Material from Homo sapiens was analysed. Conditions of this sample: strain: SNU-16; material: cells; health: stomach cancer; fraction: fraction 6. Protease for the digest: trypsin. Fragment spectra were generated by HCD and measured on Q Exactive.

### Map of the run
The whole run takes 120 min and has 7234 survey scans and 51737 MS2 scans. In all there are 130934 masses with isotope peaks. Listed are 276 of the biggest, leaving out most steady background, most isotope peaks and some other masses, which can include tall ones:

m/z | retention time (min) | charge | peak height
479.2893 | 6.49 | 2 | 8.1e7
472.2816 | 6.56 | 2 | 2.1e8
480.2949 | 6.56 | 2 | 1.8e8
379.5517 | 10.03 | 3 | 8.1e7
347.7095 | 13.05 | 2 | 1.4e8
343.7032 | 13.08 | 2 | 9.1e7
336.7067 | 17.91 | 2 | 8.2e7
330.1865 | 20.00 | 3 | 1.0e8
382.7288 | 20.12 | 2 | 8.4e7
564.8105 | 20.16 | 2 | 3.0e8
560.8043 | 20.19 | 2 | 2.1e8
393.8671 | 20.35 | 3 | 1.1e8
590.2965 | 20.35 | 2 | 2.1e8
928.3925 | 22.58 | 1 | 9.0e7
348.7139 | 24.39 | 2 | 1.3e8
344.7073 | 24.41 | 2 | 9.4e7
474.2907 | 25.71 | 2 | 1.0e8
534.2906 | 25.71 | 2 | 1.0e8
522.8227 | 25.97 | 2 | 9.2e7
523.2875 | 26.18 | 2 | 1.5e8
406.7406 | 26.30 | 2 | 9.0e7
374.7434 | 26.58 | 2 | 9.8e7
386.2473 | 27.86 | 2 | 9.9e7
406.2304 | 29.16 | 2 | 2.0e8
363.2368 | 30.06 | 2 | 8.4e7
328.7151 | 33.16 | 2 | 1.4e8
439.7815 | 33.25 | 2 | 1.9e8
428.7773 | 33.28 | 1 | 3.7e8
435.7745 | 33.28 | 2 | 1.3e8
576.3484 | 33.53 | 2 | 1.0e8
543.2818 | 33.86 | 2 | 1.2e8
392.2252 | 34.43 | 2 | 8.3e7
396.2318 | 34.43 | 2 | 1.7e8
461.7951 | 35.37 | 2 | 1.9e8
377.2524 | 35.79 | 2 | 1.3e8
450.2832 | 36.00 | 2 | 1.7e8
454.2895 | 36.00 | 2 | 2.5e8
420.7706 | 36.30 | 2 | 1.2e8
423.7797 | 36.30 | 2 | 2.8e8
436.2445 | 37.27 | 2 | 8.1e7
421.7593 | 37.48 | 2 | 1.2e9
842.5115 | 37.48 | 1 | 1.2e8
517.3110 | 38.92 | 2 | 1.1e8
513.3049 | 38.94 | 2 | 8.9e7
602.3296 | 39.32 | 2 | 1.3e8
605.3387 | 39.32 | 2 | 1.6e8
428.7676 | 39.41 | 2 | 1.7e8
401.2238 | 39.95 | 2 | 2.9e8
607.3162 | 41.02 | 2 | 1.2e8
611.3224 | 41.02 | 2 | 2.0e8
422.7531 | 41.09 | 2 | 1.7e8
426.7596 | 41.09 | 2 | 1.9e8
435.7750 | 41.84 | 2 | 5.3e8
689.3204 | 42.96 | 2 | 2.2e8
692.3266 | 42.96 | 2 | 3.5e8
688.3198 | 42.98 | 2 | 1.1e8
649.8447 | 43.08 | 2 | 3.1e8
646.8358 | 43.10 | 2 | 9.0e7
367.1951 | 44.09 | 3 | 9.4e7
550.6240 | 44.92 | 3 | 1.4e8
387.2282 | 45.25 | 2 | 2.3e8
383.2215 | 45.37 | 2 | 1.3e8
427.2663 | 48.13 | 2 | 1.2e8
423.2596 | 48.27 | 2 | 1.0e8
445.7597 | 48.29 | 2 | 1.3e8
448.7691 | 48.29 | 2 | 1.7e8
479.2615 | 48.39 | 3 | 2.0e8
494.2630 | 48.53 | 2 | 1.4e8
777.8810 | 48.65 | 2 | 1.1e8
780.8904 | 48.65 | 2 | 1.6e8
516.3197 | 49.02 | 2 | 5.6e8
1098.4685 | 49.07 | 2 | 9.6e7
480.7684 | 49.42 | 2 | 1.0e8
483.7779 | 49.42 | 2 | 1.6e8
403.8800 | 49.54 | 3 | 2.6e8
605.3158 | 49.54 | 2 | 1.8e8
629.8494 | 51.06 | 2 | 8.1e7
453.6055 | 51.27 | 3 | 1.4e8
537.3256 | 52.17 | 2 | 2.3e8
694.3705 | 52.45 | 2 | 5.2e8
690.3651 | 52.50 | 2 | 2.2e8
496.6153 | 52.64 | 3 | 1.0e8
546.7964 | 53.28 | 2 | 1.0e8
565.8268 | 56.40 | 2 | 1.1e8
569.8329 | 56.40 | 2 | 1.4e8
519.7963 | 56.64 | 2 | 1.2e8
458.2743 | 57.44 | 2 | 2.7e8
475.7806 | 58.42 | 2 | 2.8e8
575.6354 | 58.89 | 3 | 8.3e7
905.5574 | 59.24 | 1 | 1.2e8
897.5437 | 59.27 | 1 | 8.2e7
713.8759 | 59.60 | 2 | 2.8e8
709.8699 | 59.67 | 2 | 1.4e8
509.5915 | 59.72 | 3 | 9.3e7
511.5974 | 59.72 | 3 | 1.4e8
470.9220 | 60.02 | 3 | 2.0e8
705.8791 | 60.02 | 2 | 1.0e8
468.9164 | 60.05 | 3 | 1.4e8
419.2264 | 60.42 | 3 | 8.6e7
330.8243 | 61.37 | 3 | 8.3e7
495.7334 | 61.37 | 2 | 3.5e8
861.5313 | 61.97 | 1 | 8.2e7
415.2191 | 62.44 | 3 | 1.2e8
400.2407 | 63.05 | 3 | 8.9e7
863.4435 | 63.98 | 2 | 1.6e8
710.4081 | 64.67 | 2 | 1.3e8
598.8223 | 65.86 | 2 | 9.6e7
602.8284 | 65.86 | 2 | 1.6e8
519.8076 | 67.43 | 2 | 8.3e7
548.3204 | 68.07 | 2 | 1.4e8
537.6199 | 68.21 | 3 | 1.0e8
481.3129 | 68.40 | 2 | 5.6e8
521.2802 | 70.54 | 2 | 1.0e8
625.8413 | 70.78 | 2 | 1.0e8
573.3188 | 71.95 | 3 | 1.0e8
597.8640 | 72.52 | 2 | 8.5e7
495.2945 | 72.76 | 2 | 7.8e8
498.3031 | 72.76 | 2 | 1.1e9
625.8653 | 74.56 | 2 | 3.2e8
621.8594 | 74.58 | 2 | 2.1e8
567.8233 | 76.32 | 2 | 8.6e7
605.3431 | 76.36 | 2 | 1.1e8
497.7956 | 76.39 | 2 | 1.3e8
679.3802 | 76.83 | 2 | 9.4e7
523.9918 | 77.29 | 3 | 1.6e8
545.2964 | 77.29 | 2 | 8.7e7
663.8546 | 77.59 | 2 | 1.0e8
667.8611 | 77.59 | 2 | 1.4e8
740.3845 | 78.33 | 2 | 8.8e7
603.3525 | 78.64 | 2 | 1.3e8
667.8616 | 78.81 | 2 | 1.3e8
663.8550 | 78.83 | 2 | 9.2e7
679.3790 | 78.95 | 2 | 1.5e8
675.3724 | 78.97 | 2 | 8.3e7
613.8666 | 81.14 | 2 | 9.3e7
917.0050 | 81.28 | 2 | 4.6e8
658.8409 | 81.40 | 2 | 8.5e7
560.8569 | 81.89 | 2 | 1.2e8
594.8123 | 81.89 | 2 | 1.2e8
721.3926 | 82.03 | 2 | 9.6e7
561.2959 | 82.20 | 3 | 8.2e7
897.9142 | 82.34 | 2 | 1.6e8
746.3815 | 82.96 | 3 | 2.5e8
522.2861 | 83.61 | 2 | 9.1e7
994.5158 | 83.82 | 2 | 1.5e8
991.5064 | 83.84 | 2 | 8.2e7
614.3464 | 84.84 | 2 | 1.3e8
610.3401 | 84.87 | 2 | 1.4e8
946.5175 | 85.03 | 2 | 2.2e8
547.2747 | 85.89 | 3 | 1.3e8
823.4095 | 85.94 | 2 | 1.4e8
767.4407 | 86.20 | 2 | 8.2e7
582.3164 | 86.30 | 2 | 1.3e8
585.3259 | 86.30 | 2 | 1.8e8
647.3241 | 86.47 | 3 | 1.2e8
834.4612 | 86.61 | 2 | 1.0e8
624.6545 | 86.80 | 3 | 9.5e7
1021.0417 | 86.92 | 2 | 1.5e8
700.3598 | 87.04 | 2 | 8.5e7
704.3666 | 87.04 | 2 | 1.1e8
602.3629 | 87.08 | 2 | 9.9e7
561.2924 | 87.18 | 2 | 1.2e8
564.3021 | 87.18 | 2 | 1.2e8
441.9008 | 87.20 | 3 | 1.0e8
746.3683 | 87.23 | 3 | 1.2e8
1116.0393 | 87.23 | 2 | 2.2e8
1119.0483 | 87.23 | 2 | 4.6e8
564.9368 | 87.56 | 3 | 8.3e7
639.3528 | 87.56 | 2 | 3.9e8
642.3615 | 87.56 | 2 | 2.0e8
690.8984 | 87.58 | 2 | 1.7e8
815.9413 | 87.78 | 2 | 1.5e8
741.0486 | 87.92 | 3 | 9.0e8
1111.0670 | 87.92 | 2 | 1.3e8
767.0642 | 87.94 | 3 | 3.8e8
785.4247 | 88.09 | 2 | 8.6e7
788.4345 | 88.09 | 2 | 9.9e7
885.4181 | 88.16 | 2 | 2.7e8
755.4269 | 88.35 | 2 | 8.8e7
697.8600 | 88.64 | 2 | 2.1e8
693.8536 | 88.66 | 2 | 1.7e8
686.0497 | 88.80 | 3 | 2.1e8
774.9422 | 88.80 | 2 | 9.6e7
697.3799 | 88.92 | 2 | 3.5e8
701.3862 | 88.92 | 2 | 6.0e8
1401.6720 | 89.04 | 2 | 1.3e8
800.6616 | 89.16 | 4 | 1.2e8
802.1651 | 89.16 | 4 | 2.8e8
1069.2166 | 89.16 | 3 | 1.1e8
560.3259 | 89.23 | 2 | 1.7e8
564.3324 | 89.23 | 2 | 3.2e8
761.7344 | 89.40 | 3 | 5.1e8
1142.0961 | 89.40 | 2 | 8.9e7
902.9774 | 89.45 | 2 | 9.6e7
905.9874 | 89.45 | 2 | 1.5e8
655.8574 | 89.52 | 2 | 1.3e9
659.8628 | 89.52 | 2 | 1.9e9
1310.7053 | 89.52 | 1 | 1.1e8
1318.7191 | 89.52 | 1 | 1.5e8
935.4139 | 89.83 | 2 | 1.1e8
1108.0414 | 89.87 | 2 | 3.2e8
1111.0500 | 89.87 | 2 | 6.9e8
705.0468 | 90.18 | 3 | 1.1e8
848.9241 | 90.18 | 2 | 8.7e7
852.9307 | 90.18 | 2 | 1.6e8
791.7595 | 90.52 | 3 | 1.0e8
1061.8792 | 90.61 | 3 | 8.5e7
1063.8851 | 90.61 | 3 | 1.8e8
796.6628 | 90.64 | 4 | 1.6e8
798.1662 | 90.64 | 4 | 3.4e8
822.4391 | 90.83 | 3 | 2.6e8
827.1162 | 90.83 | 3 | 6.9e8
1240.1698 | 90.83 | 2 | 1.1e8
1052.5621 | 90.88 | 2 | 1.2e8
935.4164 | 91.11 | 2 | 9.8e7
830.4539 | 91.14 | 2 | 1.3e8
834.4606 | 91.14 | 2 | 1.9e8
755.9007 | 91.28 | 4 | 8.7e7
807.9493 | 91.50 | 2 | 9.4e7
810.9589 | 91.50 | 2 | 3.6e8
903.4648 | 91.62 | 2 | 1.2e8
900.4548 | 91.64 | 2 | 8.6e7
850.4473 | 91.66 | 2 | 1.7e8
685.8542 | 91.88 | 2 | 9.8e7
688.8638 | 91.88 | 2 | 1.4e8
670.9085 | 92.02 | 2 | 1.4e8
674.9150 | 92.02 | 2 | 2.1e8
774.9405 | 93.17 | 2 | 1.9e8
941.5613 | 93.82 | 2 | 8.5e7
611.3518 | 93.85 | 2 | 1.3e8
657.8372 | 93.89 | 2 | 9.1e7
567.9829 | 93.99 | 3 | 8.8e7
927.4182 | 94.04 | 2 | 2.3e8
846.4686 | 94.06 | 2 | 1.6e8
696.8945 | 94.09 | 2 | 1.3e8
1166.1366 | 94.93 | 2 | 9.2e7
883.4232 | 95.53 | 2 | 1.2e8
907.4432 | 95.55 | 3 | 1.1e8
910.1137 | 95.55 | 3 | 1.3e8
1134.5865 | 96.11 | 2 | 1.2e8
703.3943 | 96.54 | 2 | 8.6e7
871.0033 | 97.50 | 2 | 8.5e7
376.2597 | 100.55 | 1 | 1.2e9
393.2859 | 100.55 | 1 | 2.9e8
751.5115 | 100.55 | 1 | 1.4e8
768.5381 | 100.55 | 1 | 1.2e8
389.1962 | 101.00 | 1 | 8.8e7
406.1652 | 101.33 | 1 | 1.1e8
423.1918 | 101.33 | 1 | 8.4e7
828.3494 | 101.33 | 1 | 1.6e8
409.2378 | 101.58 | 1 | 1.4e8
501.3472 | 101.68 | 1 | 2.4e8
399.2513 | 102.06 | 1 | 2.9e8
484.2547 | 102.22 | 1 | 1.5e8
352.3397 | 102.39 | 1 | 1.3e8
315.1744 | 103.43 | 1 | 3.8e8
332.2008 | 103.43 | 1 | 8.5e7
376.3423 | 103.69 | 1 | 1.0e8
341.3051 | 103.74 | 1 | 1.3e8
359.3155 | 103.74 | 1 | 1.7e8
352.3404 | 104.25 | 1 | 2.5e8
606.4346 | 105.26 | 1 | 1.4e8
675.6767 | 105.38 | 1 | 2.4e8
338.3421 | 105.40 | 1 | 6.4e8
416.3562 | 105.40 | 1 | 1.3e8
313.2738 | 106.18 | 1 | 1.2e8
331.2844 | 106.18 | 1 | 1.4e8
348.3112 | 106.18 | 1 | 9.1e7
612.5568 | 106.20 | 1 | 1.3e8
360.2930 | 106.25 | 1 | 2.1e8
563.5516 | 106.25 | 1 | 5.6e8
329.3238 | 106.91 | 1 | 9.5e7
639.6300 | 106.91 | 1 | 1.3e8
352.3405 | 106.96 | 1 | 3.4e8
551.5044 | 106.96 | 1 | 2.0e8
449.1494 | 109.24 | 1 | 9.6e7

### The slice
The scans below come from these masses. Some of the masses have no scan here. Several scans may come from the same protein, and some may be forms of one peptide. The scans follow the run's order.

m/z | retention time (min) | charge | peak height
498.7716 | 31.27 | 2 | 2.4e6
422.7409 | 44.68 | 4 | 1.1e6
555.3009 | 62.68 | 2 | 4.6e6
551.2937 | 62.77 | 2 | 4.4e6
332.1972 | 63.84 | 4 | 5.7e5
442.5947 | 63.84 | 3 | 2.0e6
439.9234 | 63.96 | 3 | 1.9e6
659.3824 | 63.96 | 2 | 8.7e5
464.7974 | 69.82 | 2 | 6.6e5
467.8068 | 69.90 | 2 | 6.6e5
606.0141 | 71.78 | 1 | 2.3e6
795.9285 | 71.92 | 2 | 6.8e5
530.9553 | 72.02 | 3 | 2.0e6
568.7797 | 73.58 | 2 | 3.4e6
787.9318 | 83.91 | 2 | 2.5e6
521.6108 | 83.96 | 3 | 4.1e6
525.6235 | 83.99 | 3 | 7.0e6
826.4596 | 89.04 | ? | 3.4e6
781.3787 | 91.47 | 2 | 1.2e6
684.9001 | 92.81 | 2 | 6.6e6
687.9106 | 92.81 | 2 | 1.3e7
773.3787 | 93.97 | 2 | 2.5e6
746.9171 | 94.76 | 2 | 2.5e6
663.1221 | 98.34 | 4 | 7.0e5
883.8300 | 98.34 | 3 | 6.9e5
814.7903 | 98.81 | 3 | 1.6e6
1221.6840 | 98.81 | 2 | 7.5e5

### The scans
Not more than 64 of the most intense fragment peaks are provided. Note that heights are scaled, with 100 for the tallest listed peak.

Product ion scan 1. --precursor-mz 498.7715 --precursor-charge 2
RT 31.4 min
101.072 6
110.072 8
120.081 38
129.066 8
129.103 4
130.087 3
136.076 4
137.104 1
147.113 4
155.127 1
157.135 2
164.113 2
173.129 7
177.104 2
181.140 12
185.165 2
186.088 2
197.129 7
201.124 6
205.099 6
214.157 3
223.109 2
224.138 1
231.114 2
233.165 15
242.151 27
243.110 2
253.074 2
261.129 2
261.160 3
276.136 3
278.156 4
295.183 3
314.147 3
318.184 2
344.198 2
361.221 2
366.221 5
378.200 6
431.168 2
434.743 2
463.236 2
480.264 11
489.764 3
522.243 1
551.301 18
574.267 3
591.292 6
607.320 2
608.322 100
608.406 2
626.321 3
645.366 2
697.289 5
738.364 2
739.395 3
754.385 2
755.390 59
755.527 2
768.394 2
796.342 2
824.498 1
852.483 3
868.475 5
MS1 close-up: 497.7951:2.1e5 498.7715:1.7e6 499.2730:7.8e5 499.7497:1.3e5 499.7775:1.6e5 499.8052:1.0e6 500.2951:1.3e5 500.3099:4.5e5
Suggested sequence: GALFGANANR(+6)
How sure: 0.99
Fragment annotation: 181.14 (y1), 295.18 (y2), 366.22 (y3), 480.26 (y4), 551.30 (y5), 608.32 (y6), 755.39 (y7), 378.20 (y7^2), 868.48 (y8), 434.74 (y8^2), 129.07 (b2), 242.15 (b3), 164.11 (y1-17), 278.16 (y2-17), 463.24 (y4-17), 591.29 (y6-17), 738.36 (y7-17), 224.14 (b3-18), 101.07 (a2), 214.16 (a3), 489.76 (precursor-18^2), 177.10 (int(FG-28)), 186.09 (int(AN)), 205.10 (int(FG)), 233.17 (int(LF-28)), 243.11 (int(GAN)), 261.16 (int(LF)), 276.14 (int(FGA)), 314.15 (int(GANA)), 318.18 (int(LFG)), 120.08 (imm. F)

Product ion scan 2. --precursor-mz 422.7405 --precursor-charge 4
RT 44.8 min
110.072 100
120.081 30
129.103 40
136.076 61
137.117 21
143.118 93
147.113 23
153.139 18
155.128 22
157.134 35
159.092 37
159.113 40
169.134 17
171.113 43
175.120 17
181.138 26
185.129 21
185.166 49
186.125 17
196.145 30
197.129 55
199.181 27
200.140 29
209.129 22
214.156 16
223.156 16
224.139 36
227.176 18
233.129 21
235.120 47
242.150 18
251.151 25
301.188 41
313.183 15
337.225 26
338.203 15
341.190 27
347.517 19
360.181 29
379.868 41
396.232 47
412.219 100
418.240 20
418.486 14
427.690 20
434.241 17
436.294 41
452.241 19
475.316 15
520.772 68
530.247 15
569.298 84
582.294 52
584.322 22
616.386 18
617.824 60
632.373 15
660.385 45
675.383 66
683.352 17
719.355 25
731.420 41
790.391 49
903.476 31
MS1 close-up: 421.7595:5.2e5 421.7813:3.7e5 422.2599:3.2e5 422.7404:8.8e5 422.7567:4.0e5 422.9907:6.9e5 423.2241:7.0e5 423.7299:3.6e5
Suggested sequence: QLIVPPHLAHGESGAR(+6)
How sure: 0.99
Fragment annotation: 181.14 (y1), 396.23 (y4), 582.29 (y6), 719.36 (y7), 360.18 (y7^2), 790.39 (y8), 903.48 (y9), 452.24 (y9^2), 520.77 (y10^2), 347.52 (y10^3), 569.30 (y11^2), 379.87 (y11^3), 617.82 (y12^2), 412.22 (y12^3), 242.15 (b2), 224.14 (b2-18), 337.23 (b3-18), 436.29 (b4-18), 214.16 (a2), 418.24 (precursor-18^4), 418.49 (precursor-17^4), 157.13 (int(LA-28)), 169.13 (int(VP-28)), 185.13 (int(LA)), 197.13 (int(VP)), 199.18 (int(LI-28)), 223.16 (int(HL-28)), 227.18 (int(LI)), 235.12 (int(PH)), 251.15 (int(HL)), 110.07 (imm. H)

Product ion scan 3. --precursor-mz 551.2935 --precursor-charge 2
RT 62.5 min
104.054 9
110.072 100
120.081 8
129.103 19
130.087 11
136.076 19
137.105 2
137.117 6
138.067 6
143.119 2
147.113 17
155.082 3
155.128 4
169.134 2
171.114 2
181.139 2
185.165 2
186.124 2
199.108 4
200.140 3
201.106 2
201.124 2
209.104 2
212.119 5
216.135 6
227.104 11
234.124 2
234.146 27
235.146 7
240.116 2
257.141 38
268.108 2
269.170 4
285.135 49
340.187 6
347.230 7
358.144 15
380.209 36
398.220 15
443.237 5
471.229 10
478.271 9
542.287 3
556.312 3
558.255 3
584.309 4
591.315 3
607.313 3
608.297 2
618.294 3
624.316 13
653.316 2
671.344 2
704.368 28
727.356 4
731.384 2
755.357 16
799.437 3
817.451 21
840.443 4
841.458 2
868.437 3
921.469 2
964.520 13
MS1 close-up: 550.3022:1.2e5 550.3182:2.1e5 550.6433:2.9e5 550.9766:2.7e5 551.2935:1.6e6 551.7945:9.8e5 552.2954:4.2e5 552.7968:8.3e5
Suggested sequence: HFLPEMLSK
How sure: 0.99
Fragment annotation: 147.11 (y1), 234.15 (y2), 347.23 (y3), 478.27 (y4), 607.31 (y5), 704.37 (y6), 817.45 (y7), 964.52 (y8), 285.14 (b2), 398.22 (b3), 624.32 (b5), 755.36 (b6), 868.44 (b7), 129.10 (y1-18), 130.09 (y1-17), 216.14 (y2-18), 799.44 (y7-18), 380.21 (b3-18), 257.14 (a2), 840.44 (a7), 542.29 (precursor-18^2), 199.11 (int(PE-28)), 201.12 (int(LS)), 227.10 (int(PE)), 340.19 (int(LPE)), 358.14 (int(PEM)), 471.23 (int(LPEM)), 104.05 (imm. M), 110.07 (imm. H), 120.08 (imm. F)

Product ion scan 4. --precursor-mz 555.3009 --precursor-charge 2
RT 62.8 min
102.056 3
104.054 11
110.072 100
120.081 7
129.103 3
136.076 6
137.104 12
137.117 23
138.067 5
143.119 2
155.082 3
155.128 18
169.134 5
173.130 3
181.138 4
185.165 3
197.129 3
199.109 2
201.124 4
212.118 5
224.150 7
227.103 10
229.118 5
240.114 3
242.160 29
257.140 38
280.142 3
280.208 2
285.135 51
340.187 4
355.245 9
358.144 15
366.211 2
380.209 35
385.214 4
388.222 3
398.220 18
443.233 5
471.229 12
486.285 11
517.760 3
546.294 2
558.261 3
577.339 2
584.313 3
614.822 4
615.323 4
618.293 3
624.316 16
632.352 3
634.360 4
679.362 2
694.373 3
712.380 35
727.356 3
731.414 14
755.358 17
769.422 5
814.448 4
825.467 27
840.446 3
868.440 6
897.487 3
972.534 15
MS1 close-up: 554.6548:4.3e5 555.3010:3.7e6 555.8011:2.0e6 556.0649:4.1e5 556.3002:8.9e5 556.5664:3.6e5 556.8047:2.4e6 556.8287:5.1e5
Compared with scan 3, this peptide measures about 8.01 Da heavier. The peaks in common include scan 3's b2, b3, b5, b6 and b7. Shifted by that mass: that scan's y1 to 155.13, y2 to 242.16, y3 to 355.25, y4 to 486.29, y5 to 615.32.
Suggested sequence: HFLPEMLSK(+8)
How sure: 0.99
Fragment annotation: 155.13 (y1), 242.16 (y2), 355.25 (y3), 486.29 (y4), 615.32 (y5), 712.38 (y6), 825.47 (y7), 972.53 (y8), 285.14 (b2), 398.22 (b3), 624.32 (b5), 755.36 (b6), 868.44 (b7), 137.12 (y1-18), 224.15 (y2-18), 694.37 (y6-18), 380.21 (b3-18), 257.14 (a2), 840.45 (a7), 546.29 (precursor-18^2), 173.13 (int(LS-28)), 199.11 (int(PE-28)), 201.12 (int(LS)), 227.10 (int(PE)), 340.19 (int(LPE)), 358.14 (int(PEM)), 471.23 (int(LPEM)), 558.26 (int(PEMLS)), 102.06 (imm. E), 104.05 (imm. M), 110.07 (imm. H), 120.08 (imm. F)

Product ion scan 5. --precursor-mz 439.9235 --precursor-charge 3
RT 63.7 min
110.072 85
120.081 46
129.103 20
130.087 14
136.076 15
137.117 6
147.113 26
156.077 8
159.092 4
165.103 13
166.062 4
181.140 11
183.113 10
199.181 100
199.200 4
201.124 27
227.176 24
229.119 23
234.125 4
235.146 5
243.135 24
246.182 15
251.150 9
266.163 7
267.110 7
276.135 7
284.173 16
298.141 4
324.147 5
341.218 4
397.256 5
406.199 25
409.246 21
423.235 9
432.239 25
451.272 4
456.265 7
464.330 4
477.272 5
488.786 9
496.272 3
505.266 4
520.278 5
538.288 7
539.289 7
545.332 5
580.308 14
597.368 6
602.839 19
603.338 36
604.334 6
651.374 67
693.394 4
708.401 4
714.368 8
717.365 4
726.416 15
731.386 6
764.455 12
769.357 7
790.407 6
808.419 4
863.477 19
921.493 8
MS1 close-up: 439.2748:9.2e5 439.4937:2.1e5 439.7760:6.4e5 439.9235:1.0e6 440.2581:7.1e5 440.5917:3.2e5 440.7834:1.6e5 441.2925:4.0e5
Suggested sequence: LDLIHESILHK
How sure: 0.99
Fragment annotation: 147.11 (y1), 284.17 (y2), 397.26 (y3), 597.37 (y5), 726.42 (y6), 863.48 (y7), 432.24 (y7^2), 488.79 (y8^2), 545.33 (y9^2), 602.84 (y10^2), 229.12 (b2), 808.42 (b7), 921.49 (b8), 129.10 (y1-18), 130.09 (y1-17), 266.16 (y2-18), 708.40 (y6-18), 423.24 (y7-18^2), 790.41 (b7-18), 201.12 (a2), 110.07 (imm. H)

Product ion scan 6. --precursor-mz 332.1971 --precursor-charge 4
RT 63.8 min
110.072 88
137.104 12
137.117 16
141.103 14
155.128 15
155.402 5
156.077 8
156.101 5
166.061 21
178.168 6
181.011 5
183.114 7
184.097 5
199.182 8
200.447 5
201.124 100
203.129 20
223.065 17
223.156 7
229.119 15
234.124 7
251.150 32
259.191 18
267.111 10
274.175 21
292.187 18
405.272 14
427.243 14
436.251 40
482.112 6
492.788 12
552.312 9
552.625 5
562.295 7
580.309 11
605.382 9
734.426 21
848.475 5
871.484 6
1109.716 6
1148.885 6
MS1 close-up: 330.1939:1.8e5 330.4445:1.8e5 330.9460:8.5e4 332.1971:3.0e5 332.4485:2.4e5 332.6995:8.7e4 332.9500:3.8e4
Compared with scan 5, this peptide measures about 8.01 Da heavier. Recurring here: scan 5's b2. Moved by the same mass: scan 5's y1 to 155.13, y2 to 292.19, y3 to 405.27, y5 to 605.38, y6 to 734.43.
Suggested sequence: LDLIHESILHK(+8)
How sure: 0.99
Fragment annotation: 155.13 (y1), 292.19 (y2), 405.27 (y3), 605.38 (y5), 734.43 (y6), 871.48 (y7), 436.25 (y7^2), 492.79 (y8^2), 229.12 (b2), 137.12 (y1-18), 274.18 (y2-18), 427.24 (y7-18^2), 201.12 (a2), 223.16 (int(IH-28)), 251.15 (int(IH)), 267.11 (int(HE)), 110.07 (imm. H)

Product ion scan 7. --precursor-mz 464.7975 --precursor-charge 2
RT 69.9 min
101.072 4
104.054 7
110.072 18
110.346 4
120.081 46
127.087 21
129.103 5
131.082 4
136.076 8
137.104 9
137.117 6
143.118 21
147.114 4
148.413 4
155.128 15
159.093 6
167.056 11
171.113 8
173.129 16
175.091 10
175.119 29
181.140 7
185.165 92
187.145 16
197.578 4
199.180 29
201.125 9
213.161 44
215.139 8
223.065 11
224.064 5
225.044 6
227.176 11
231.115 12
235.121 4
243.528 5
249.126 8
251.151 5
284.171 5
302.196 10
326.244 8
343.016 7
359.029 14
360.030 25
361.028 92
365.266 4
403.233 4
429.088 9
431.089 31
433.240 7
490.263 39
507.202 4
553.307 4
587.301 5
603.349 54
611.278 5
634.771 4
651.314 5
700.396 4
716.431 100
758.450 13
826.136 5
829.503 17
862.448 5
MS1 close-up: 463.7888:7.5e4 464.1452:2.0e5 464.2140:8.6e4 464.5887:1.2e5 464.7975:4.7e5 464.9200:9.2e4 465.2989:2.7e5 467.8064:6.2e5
Suggested sequence: VIILSLDR
How sure: 0.99
Fragment annotation: 175.12 (y1), 403.23 (y3), 490.26 (y4), 603.35 (y5), 716.43 (y6), 213.16 (b2), 326.24 (b3), 185.17 (a2)

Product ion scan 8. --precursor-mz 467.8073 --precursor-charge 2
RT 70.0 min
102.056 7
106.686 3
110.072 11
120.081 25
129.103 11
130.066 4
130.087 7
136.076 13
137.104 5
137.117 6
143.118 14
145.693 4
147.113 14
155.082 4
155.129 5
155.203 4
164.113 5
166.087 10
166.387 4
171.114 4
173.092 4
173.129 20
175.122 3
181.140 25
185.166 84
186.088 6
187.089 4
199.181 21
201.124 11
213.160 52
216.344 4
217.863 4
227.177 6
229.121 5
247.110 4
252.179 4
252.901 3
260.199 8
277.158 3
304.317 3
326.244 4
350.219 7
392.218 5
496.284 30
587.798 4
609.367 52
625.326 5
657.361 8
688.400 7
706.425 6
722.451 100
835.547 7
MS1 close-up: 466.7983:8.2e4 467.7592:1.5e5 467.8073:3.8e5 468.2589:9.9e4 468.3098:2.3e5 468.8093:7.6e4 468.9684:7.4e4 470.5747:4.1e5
Against scan 7, the neutral mass is about 6.02 Da heavier. The peaks in common include that scan's b2 and b3. Shifted by that mass: scan 7's y1 to 181.14, y4 to 496.28, y5 to 609.37, y6 to 722.45.
Suggested sequence: VIILSLDR(+6)
How sure: 0.99
Fragment annotation: 181.14 (y1), 496.28 (y4), 609.37 (y5), 722.45 (y6), 213.16 (b2), 326.24 (b3), 164.11 (y1-17), 185.17 (a2), 173.13 (int(LS-28)), 199.18 (int(II-28)), 201.12 (int(LS)), 227.18 (int(II)), 229.12 (int(LD))

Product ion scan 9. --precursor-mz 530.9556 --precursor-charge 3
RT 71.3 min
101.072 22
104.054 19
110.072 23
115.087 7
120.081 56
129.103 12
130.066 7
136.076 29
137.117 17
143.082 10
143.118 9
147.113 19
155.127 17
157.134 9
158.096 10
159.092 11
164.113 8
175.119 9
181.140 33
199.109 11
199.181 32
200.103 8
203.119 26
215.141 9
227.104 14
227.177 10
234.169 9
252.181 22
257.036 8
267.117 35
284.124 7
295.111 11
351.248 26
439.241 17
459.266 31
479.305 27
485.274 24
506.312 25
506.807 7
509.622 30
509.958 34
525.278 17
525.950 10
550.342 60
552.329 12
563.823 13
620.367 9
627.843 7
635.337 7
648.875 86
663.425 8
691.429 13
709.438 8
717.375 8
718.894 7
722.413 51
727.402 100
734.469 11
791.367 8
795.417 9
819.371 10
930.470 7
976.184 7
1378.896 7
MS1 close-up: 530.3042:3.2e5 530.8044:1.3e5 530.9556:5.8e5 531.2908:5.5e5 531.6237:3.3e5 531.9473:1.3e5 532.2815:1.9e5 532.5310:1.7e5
Suggested sequence: M(ox)FGIDR(+6)DAIAQAVR(+6)
How sure: 0.99
Fragment annotation: 181.14 (y1), 351.25 (y3), 479.31 (y4), 550.34 (y5), 663.43 (y6), 734.47 (y7), 506.31 (y9^2), 563.82 (y10^2), 620.37 (y11^2), 648.88 (y12^2), 722.41 (y13^2), 295.11 (b2), 164.11 (y1-17), 267.12 (a2), 509.62 (precursor-64^3), 525.28 (precursor-17^3), 200.10 (int(AQ)), 101.07 (imm. Q), 104.05 (imm. M), 120.08 (imm. F), 509.96 (precursor-64^3+i)

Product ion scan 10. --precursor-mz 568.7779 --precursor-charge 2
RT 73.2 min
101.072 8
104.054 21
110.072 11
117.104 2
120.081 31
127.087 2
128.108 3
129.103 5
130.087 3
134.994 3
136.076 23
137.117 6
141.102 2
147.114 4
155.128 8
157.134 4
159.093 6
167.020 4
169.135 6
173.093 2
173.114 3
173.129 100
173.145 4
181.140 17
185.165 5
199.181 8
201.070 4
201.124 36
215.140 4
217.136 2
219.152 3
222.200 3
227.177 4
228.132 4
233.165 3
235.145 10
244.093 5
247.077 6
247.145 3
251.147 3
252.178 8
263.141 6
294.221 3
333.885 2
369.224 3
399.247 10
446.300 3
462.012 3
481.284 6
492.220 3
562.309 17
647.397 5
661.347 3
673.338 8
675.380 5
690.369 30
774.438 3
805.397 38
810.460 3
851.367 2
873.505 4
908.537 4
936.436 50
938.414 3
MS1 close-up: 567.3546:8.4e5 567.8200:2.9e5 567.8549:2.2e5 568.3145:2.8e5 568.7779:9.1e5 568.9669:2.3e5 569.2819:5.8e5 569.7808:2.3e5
Suggested sequence: SLMDQYFAR(+6)
How sure: 0.99
Fragment annotation: 181.14 (y1), 252.18 (y2), 399.25 (y3), 562.31 (y4), 690.37 (y5), 805.40 (y6), 936.44 (y7), 201.12 (b2), 673.34 (y5-17), 938.41 (b8-18), 173.13 (a2), 244.09 (int(DQ)), 247.08 (int(MD)), 101.07 (imm. Q), 104.05 (imm. M), 120.08 (imm. F), 136.08 (imm. Y)

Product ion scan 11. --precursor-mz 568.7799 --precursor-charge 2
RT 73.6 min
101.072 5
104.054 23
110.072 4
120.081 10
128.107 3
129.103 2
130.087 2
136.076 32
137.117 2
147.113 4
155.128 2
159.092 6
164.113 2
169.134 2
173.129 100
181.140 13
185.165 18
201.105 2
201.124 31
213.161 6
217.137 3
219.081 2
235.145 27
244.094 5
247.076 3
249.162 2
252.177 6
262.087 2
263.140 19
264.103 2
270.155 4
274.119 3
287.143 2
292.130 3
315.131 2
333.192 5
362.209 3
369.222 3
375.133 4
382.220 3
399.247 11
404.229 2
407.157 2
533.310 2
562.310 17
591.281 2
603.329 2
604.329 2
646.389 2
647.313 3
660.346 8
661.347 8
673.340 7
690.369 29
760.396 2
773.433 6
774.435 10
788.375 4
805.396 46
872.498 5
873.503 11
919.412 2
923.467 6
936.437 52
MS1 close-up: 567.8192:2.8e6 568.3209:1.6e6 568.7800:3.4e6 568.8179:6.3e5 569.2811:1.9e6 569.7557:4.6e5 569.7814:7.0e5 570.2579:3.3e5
The same precursor as scan 10 and at about the same time. Shared peaks include scan 10's b2, y1, y2, y3, y4, y5, y6 and y7.
Suggested sequence: SLMDQYFAR(+6)
How sure: 0.99
Fragment annotation: 181.14 (y1), 252.18 (y2), 399.25 (y3), 562.31 (y4), 690.37 (y5), 805.40 (y6), 936.44 (y7), 201.12 (b2), 164.11 (y1-17), 382.22 (y3-17), 673.34 (y5-17), 788.38 (y6-17), 919.41 (y7-17), 173.13 (a2), 219.08 (int(MD-28)), 244.09 (int(DQ)), 247.08 (int(MD)), 292.13 (int(QY)), 375.13 (int(MDQ)), 407.16 (int(DQY)), 101.07 (imm. Q), 104.05 (imm. M), 120.08 (imm. F), 136.08 (imm. Y)

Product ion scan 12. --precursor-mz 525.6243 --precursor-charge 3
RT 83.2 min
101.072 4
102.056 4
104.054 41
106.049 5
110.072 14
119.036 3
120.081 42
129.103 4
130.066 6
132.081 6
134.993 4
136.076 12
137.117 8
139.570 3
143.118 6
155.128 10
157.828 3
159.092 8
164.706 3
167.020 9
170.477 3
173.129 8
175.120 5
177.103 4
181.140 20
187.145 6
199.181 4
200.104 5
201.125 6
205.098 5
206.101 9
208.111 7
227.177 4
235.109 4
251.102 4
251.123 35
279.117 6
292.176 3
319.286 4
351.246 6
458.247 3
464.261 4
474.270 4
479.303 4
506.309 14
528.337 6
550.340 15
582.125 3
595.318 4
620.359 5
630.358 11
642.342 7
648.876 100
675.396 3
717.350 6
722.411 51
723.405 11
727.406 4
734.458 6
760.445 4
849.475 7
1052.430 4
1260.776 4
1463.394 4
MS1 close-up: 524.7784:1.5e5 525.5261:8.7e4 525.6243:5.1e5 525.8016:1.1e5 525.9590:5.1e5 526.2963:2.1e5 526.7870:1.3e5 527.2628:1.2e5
Compared with scan 9, this peptide measures about 15.99 Da lighter. Recurring here: that scan's y3, y4, y5, y7, y9^2, y11^2, y12^2 and y13^2. Moved by the same mass: that scan's b2 to 279.12.
Suggested sequence: MFGIDR(+6)DAIAQAVR(+6)
How sure: 0.99
Fragment annotation: 181.14 (y1), 351.25 (y3), 479.30 (y4), 550.34 (y5), 734.46 (y7), 506.31 (y9^2), 620.36 (y11^2), 648.88 (y12^2), 722.41 (y13^2), 279.12 (b2), 251.12 (a2), 177.10 (int(FG-28)), 200.10 (int(AQ)), 205.10 (int(FG)), 101.07 (imm. Q), 104.05 (imm. M), 120.08 (imm. F)

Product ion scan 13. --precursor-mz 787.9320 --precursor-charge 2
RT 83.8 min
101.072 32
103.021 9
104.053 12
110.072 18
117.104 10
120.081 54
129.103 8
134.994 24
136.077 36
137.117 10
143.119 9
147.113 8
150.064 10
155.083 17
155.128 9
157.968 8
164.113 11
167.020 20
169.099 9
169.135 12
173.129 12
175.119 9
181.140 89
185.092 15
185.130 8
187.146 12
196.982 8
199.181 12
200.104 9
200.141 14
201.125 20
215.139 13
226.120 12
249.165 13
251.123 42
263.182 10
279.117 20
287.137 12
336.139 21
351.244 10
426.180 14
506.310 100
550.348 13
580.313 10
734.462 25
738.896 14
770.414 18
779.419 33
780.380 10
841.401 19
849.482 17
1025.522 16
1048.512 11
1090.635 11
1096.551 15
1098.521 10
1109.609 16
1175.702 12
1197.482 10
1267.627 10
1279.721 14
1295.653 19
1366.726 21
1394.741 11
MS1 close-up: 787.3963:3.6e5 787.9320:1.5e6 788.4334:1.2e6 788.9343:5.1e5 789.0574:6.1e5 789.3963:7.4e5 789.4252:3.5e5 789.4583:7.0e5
Same neutral mass as scan 12, in a different charge state. The peaks in common include scan 12's b2, y1, y3, y5, y7 and y9^2.
Suggested sequence: MFGIDR(+6)DAIAQAVR(+6)
How sure: 0.99
Fragment annotation: 181.14 (y1), 351.24 (y3), 550.35 (y5), 734.46 (y7), 849.48 (y8), 506.31 (y9^2), 279.12 (b2), 336.14 (b3), 841.40 (b7), 1025.52 (b9), 1096.55 (b10), 1295.65 (b12), 1394.74 (b13), 164.11 (y1-17), 263.18 (y2-17), 1109.61 (y10-17), 1279.72 (y12-17), 251.12 (a2), 1366.73 (a13), 779.42 (precursor-17^2), 185.13 (int(AI)), 200.10 (int(AQ)), 101.07 (imm. Q), 104.05 (imm. M), 120.08 (imm. F)

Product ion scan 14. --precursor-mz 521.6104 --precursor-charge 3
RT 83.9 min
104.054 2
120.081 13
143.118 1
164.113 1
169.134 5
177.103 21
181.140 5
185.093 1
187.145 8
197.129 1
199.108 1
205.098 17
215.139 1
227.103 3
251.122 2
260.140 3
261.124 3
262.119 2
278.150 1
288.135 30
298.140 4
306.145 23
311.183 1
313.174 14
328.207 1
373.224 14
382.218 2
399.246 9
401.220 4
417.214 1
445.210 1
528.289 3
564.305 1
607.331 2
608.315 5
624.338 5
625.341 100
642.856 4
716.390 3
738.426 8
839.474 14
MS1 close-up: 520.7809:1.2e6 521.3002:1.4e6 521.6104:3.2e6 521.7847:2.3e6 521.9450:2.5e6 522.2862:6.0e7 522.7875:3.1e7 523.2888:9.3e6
Suggested sequence: MFGIDRDAIAQAVR
How sure: 0.60
Runners-up: other (confidence 0.40)
Fragment annotation: 642.86 (y12^2), 716.39 (y13^2), 251.12 (a2), 104.05 (imm. M), 120.08 (imm. F)

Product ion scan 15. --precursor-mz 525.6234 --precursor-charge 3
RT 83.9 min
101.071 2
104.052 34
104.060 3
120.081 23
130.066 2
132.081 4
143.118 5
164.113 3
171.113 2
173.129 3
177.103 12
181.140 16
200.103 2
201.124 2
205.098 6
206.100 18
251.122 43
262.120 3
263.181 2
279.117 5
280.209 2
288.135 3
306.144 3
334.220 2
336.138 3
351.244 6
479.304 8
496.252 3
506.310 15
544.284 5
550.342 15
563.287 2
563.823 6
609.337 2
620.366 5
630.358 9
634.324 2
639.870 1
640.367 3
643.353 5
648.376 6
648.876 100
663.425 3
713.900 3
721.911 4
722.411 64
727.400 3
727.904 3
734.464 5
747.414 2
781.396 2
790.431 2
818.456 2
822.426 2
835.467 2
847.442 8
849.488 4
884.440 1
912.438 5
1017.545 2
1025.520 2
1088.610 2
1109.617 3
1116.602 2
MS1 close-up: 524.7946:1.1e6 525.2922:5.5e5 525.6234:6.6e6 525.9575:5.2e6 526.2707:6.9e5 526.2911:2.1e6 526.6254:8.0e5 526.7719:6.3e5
Same neutral mass as scan 13, in a different charge state and at about the same time. Recurring here: scan 13's b3, b9, y1, y3, y5, y7, y8 and y9^2.
Suggested sequence: MFGIDR(+6)DAIAQAVR(+6)
How sure: 0.99
Fragment annotation: 181.14 (y1), 280.21 (y2), 351.24 (y3), 479.30 (y4), 550.34 (y5), 663.43 (y6), 734.46 (y7), 849.49 (y8), 506.31 (y9^2), 563.82 (y10^2), 620.37 (y11^2), 648.88 (y12^2), 722.41 (y13^2), 279.12 (b2), 336.14 (b3), 912.44 (b8), 1025.52 (b9), 164.11 (y1-17), 263.18 (y2-17), 334.22 (y3-17), 1109.62 (y10-17), 639.87 (y12-18^2), 640.37 (y12-17^2), 713.90 (y13-17^2), 251.12 (a2), 884.44 (a8), 143.12 (int(GI-28)), 171.11 (int(GI)), 177.10 (int(FG-28)), 200.10 (int(AQ)), 205.10 (int(FG)), 101.07 (imm. Q), 104.05 (imm. M), 120.08 (imm. F)

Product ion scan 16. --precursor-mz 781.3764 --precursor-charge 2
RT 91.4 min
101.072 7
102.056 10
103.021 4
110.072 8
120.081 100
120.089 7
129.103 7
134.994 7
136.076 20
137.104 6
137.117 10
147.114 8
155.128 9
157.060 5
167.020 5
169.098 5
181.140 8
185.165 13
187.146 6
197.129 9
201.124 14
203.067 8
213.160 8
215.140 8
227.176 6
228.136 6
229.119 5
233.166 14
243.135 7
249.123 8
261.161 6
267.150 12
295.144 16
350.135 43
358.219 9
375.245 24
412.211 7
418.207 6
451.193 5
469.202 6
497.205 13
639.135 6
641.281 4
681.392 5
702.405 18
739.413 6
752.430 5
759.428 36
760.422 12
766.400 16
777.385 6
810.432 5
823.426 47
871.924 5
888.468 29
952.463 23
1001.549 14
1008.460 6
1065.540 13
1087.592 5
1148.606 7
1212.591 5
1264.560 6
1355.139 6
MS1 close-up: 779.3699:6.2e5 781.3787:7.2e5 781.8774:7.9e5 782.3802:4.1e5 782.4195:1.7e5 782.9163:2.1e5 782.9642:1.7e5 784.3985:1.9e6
Suggested sequence: SDFFLEGPFM(ox)PPR(+6)
How sure: 0.99
Fragment annotation: 181.14 (y1), 375.25 (y3), 766.40 (y6), 823.43 (y7), 412.21 (y7^2), 952.46 (y8), 1065.54 (y9), 203.07 (b2), 350.14 (b3), 497.21 (b4), 261.16 (y2-17), 358.22 (y3-17), 702.41 (y6-64), 759.43 (y7-64), 888.47 (y8-64), 1001.55 (y9-64), 215.14 (int(LE-28)), 243.14 (int(LE)), 267.15 (int(FF-28)), 295.14 (int(FF)), 102.06 (imm. E), 120.08 (imm. F)

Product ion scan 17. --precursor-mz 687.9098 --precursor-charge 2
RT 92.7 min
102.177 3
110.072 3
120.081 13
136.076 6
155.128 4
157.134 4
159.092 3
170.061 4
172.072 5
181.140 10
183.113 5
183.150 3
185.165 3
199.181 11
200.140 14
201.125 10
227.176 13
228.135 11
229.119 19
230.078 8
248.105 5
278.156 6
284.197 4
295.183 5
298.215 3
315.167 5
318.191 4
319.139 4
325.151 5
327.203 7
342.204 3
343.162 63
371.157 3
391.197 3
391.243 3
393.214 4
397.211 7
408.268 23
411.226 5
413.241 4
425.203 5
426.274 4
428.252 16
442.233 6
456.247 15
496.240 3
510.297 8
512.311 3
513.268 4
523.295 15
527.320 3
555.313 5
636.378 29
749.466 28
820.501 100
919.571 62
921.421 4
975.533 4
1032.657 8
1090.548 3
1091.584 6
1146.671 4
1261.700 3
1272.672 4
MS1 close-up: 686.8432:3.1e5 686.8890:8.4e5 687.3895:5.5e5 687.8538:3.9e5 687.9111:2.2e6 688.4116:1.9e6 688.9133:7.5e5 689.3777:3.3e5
Suggested sequence: LDNLVAILDINR(+6)
How sure: 0.99
Fragment annotation: 181.14 (y1), 295.18 (y2), 408.27 (y3), 523.30 (y4), 636.38 (y5), 749.47 (y6), 820.50 (y7), 919.57 (y8), 1032.66 (y9), 229.12 (b2), 343.16 (b3), 456.25 (b4), 555.31 (b5), 278.16 (y2-17), 391.24 (y3-17), 325.15 (b3-18), 201.13 (a2), 315.17 (a3), 428.25 (a4), 527.32 (a5), 199.18 (int(IL-28)), 200.14 (int(NL-28)), 227.18 (int(IL)), 228.14 (int(NL)), 230.08 (int(DN)), 284.20 (int(LVA)), 298.22 (int(AIL)), 327.20 (int(NLV)), 342.20 (int(ILD)), 413.24 (int(AILD)), 442.23 (int(DNLV))

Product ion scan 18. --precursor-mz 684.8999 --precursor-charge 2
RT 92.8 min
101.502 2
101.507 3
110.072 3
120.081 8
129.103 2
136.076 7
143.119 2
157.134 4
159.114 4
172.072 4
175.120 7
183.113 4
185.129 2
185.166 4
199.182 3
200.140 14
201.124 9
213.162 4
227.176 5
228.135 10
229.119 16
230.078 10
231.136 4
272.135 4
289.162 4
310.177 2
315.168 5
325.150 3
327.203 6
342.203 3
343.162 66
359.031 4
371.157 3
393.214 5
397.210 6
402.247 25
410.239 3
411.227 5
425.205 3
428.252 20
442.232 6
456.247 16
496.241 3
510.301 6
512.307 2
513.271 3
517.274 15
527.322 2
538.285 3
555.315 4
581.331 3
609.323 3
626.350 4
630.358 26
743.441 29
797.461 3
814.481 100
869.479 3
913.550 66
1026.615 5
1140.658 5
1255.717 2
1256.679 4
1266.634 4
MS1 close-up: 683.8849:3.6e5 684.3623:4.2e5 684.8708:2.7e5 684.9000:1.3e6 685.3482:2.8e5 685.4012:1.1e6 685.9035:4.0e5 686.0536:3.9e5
Relative to scan 17, this peptide measures about 6.02 Da lighter. The peaks in common include scan 17's b2, b3, b4 and b5. Moved by the same mass: scan 17's y1 to 175.12, y2 to 289.16, y3 to 402.25, y4 to 517.27, y5 to 630.36.
Suggested sequence: LDNLVAILDINR
How sure: 0.99
Fragment annotation: 175.12 (y1), 289.16 (y2), 402.25 (y3), 517.27 (y4), 630.36 (y5), 743.44 (y6), 814.48 (y7), 913.55 (y8), 229.12 (b2), 343.16 (b3), 456.25 (b4), 555.32 (b5), 626.35 (b6), 272.14 (y2-17), 797.46 (y7-17), 325.15 (b3-18), 538.29 (b5-17), 609.32 (b6-17), 201.12 (a2), 315.17 (a3), 428.25 (a4), 527.32 (a5), 157.13 (int(AI-28)), 185.13 (int(AI)), 185.17 (int(LV-28)), 199.18 (int(IL-28)), 200.14 (int(NL-28)), 213.16 (int(LV)), 227.18 (int(IL)), 228.14 (int(NL)), 230.08 (int(DN)), 327.20 (int(NLV)), 342.20 (int(ILD)), 442.23 (int(DNLV))

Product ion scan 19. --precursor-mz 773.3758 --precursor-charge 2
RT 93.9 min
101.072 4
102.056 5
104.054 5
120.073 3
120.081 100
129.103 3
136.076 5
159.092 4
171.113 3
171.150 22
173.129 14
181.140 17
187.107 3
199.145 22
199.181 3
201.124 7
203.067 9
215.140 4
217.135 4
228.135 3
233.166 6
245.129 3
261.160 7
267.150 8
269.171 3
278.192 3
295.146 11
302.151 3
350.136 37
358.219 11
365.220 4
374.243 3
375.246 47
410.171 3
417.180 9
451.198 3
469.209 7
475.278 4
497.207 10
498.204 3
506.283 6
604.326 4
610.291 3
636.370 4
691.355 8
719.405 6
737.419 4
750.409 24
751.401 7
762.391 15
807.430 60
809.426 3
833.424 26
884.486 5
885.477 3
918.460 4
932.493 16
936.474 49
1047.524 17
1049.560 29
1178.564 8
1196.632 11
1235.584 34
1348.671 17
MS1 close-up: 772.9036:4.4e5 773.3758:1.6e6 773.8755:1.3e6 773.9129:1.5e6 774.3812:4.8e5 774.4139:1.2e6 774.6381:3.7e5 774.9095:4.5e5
Compared with scan 16, this peptide measures about 16.00 Da lighter. Shared peaks include that scan's b2, b3, b4, y1 and y3. Shifted by that mass: that scan's y6 to 750.41, y7 to 807.43, y8 to 936.47, y9 to 1049.56.
Suggested sequence: SDFFLEGPFMPPR(+6)
How sure: 0.90
Fragment annotation: 181.14 (y1), 278.19 (y2), 375.25 (y3), 506.28 (y4), 750.41 (y6), 807.43 (y7), 936.47 (y8), 1049.56 (y9), 1196.63 (y10), 203.07 (b2), 350.14 (b3), 497.21 (b4), 610.29 (b5), 358.22 (y3-17), 918.46 (y8-18), 469.21 (a4), 217.14 (int(PF-28)), 233.17 (int(FL-28)), 245.13 (int(PF)), 261.16 (int(FL)), 267.15 (int(FF-28)), 295.15 (int(FF)), 302.15 (int(GPF)), 410.17 (int(DFF)), 102.06 (imm. E), 104.05 (imm. M), 120.08 (imm. F)

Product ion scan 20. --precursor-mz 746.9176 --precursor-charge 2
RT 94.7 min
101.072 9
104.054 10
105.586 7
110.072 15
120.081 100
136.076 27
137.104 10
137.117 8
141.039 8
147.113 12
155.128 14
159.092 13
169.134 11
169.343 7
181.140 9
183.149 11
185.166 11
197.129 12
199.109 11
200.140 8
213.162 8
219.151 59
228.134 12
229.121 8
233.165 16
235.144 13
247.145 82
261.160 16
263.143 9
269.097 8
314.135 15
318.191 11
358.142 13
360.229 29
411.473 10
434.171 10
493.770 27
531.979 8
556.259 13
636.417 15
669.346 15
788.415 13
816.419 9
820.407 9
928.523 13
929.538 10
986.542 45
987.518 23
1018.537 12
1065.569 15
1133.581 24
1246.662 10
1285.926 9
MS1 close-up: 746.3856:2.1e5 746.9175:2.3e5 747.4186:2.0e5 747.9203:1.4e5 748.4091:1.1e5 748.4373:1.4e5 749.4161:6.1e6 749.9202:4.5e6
Suggested sequence: FVIFPTDLEIYK(+8)
How sure: 0.99
Fragment annotation: 155.13 (y1), 318.19 (y2), 493.77 (y8^2), 247.15 (b2), 360.23 (b3), 137.12 (y1-18), 219.15 (a2), 185.17 (int(VI-28)), 199.11 (int(PT)), 213.16 (int(VI)), 229.12 (int(DL)), 233.17 (int(IF-28)), 261.16 (int(IF)), 314.14 (int(PTD)), 556.26 (int(PTDLE)), 669.35 (int(PTDLEI)), 120.08 (imm. F), 136.08 (imm. Y)

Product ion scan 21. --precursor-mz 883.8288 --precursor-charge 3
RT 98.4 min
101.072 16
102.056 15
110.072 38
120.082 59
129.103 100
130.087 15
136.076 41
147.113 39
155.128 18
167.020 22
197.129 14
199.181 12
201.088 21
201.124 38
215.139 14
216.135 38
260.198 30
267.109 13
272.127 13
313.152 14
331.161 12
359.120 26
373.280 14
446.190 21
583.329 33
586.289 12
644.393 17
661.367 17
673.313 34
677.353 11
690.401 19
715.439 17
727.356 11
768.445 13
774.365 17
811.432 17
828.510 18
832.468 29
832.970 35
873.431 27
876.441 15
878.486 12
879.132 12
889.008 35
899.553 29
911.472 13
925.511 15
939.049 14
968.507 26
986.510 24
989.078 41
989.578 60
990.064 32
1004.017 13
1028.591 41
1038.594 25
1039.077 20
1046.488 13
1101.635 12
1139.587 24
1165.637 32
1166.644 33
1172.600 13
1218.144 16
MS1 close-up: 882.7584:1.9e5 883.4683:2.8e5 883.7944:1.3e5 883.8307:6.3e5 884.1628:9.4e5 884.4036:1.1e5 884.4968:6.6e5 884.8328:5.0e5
Suggested sequence: SKDDQVTVIGAGVTLHEALAAAELLK
How sure: 0.90
Fragment annotation: 147.11 (y1), 260.20 (y2), 373.28 (y3), 644.39 (y6), 715.44 (y7), 828.51 (y8), 899.55 (y9), 1028.59 (y10), 1165.64 (y11), 583.33 (y11^2), 690.40 (y13^2), 768.45 (y15^2), 832.47 (y17^2), 889.01 (y18^2), 989.08 (y20^2), 1038.59 (y21^2), 216.14 (b2), 331.16 (b3), 446.19 (b4), 673.31 (b6), 774.37 (b7), 873.43 (b8), 986.51 (b9), 811.43 (b16^2), 911.47 (b18^2), 129.10 (y1-18), 130.09 (y1-17), 313.15 (b3-18), 968.51 (b9-18), 677.35 (b14-18^2), 197.13 (int(TL-18)), 201.09 (int(EA)), 201.12 (int(VT)), 215.14 (int(TL)), 267.11 (int(HE)), 359.12 (int(DDQ)), 101.07 (imm. Q), 102.06 (imm. E), 110.07 (imm. H), 832.97 (y17^2+i), 989.58 (y20^2+i), 1166.64 (y11+i)

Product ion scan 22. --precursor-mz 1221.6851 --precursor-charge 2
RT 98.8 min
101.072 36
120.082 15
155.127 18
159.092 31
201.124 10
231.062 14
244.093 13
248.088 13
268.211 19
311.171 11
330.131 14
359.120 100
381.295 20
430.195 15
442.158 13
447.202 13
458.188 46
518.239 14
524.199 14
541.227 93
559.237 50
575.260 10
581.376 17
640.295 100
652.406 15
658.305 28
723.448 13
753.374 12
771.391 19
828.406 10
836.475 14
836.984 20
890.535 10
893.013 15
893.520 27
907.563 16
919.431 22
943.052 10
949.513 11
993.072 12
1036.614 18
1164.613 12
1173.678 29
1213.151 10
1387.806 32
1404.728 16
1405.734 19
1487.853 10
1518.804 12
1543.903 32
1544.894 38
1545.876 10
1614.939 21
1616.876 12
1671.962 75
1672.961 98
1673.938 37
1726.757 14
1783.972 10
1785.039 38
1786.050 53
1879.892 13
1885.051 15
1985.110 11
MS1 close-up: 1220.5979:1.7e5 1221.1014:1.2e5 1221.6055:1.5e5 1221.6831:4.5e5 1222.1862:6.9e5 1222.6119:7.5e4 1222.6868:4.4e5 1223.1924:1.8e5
Suggested sequence: DDQVTVIGAGVTLHEALAAAELLK(+8)
How sure: 0.90
Fragment annotation: 155.13 (y1), 268.21 (y2), 381.30 (y3), 581.38 (y5), 652.41 (y6), 723.45 (y7), 907.56 (y9), 1036.61 (y10), 1173.68 (y11), 1387.81 (y13), 1543.90 (y15), 1614.94 (y16), 1671.96 (y17), 836.48 (y17^2), 1785.04 (y18), 893.01 (y18^2), 993.07 (y20^2), 231.06 (b2), 359.12 (b3), 458.19 (b4), 559.24 (b5), 658.31 (b6), 771.39 (b7), 828.41 (b8), 890.54 (y9-17), 541.23 (b5-18), 640.30 (b6-18), 753.37 (b7-18), 430.20 (a4), 1213.15 (precursor-17^2), 201.12 (int(VT)), 244.09 (int(DQ)), 101.07 (imm. Q), 836.98 (y17^2+i), 893.52 (y18^2+i), 1544.89 (y15+i), 1672.96 (y17+i), 1786.05 (y18+i)

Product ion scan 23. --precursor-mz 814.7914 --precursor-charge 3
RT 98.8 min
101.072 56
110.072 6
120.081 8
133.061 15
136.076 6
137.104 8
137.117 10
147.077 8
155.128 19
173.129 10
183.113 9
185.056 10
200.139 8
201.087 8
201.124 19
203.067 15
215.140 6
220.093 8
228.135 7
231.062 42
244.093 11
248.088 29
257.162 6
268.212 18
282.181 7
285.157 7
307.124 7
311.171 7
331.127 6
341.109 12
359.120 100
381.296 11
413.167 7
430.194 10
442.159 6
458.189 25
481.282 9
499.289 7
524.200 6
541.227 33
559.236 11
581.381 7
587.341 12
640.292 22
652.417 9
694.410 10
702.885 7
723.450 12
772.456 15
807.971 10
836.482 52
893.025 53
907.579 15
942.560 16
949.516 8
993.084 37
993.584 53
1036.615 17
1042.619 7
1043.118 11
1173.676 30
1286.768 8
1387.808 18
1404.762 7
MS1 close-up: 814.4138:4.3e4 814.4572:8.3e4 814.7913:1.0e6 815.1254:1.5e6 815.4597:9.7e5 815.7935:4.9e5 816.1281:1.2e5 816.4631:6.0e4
Same neutral mass as scan 22, at another charge and at about the same time. The peaks in common include scan 22's y7, y9, y10, y11, y13, y17^2, y18^2 and y20^2.
Suggested sequence: DDQVTVIGAGVTLHEALAAAELLK(+8)
How sure: 0.90
Fragment annotation: 155.13 (y1), 268.21 (y2), 381.30 (y3), 581.38 (y5), 652.42 (y6), 723.45 (y7), 907.58 (y9), 1036.62 (y10), 1173.68 (y11), 587.34 (y11^2), 1286.77 (y12), 1387.81 (y13), 694.41 (y13^2), 772.46 (y15^2), 807.97 (y16^2), 836.48 (y17^2), 893.03 (y18^2), 942.56 (y19^2), 993.08 (y20^2), 1042.62 (y21^2), 231.06 (b2), 359.12 (b3), 458.19 (b4), 559.24 (b5), 137.12 (y1-18), 341.11 (b3-18), 541.23 (b5-18), 640.29 (b6-18), 203.07 (a2), 331.13 (a3), 430.19 (a4), 173.13 (int(VT-28)), 183.11 (int(VT-18)), 200.14 (int(QV-28)), 201.09 (int(EA)), 201.12 (int(VT)), 215.14 (int(TL)), 228.14 (int(QV)), 244.09 (int(DQ)), 285.16 (int(GAGV)), 101.07 (imm. Q), 110.07 (imm. H), 993.58 (y20^2+i), 1043.12 (y21^2+i)

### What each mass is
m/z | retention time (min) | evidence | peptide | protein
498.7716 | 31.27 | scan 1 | GALFGANANR(+6) | ATP6V1E1
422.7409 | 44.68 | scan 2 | QLIVPPHLAHGESGAR(+6) | FKBP10
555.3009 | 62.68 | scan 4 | HFLPEMLSK(+8) | EIF4G2
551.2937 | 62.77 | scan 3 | HFLPEMLSK | EIF4G2
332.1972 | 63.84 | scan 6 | LDLIHESILHK(+8) | EIF4G2
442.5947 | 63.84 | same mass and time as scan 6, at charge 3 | LDLIHESILHK(+8) | EIF4G2
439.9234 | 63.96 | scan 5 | LDLIHESILHK | EIF4G2
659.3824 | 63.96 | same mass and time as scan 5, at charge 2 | LDLIHESILHK | EIF4G2
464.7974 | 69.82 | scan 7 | VIILSLDR | EIF4G2
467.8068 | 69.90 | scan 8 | VIILSLDR(+6) | EIF4G2
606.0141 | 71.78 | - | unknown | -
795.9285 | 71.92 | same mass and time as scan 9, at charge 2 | M(ox)FGIDR(+6)DAIAQAVR(+6) | TKT
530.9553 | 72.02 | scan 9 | M(ox)FGIDR(+6)DAIAQAVR(+6) | TKT
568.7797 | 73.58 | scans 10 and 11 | SLMDQYFAR(+6) | EIF4G2
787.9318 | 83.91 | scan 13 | MFGIDR(+6)DAIAQAVR(+6) | TKT
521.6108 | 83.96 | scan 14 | MFGIDRDAIAQAVR (uncertain) | TKT, if the peptide is right
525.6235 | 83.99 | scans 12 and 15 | MFGIDR(+6)DAIAQAVR(+6) | TKT
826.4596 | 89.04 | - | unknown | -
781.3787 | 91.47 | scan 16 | SDFFLEGPFM(ox)PPR(+6) | EIF4G2
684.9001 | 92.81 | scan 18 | LDNLVAILDINR | TKT
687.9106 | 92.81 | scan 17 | LDNLVAILDINR(+6) | TKT
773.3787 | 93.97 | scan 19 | SDFFLEGPFMPPR(+6) | EIF4G2
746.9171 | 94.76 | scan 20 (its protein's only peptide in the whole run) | FVIFPTDLEIYK(+8) | PARP9 (rests on one peptide)
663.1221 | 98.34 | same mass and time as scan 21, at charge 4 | SKDDQVTVIGAGVTLHEALAAAELLK | TKT
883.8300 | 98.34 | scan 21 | SKDDQVTVIGAGVTLHEALAAAELLK | TKT
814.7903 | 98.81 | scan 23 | DDQVTVIGAGVTLHEALAAAELLK(+8) | TKT
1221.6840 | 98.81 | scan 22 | DDQVTVIGAGVTLHEALAAAELLK(+8) | TKT

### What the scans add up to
- Scans 3, 4, 5, 6, 7, 8, 10, 11, 16 and 19: 5 peptides of Eukaryotic translation initiation factor 4 gamma 2 (EIF4G2, P78344). These scans cover residues 220-230, 272-280, 348-360 and 576-592 of its 907 residues.
- Scans 9, 12, 13, 15, 17, 18, 21, 22 and 23: 4 peptides of Transketolase (TKT, P29401). These scans cover residues 175-186, 498-523 and 604-617 of its 623 residues. Scan 14 may belong here too.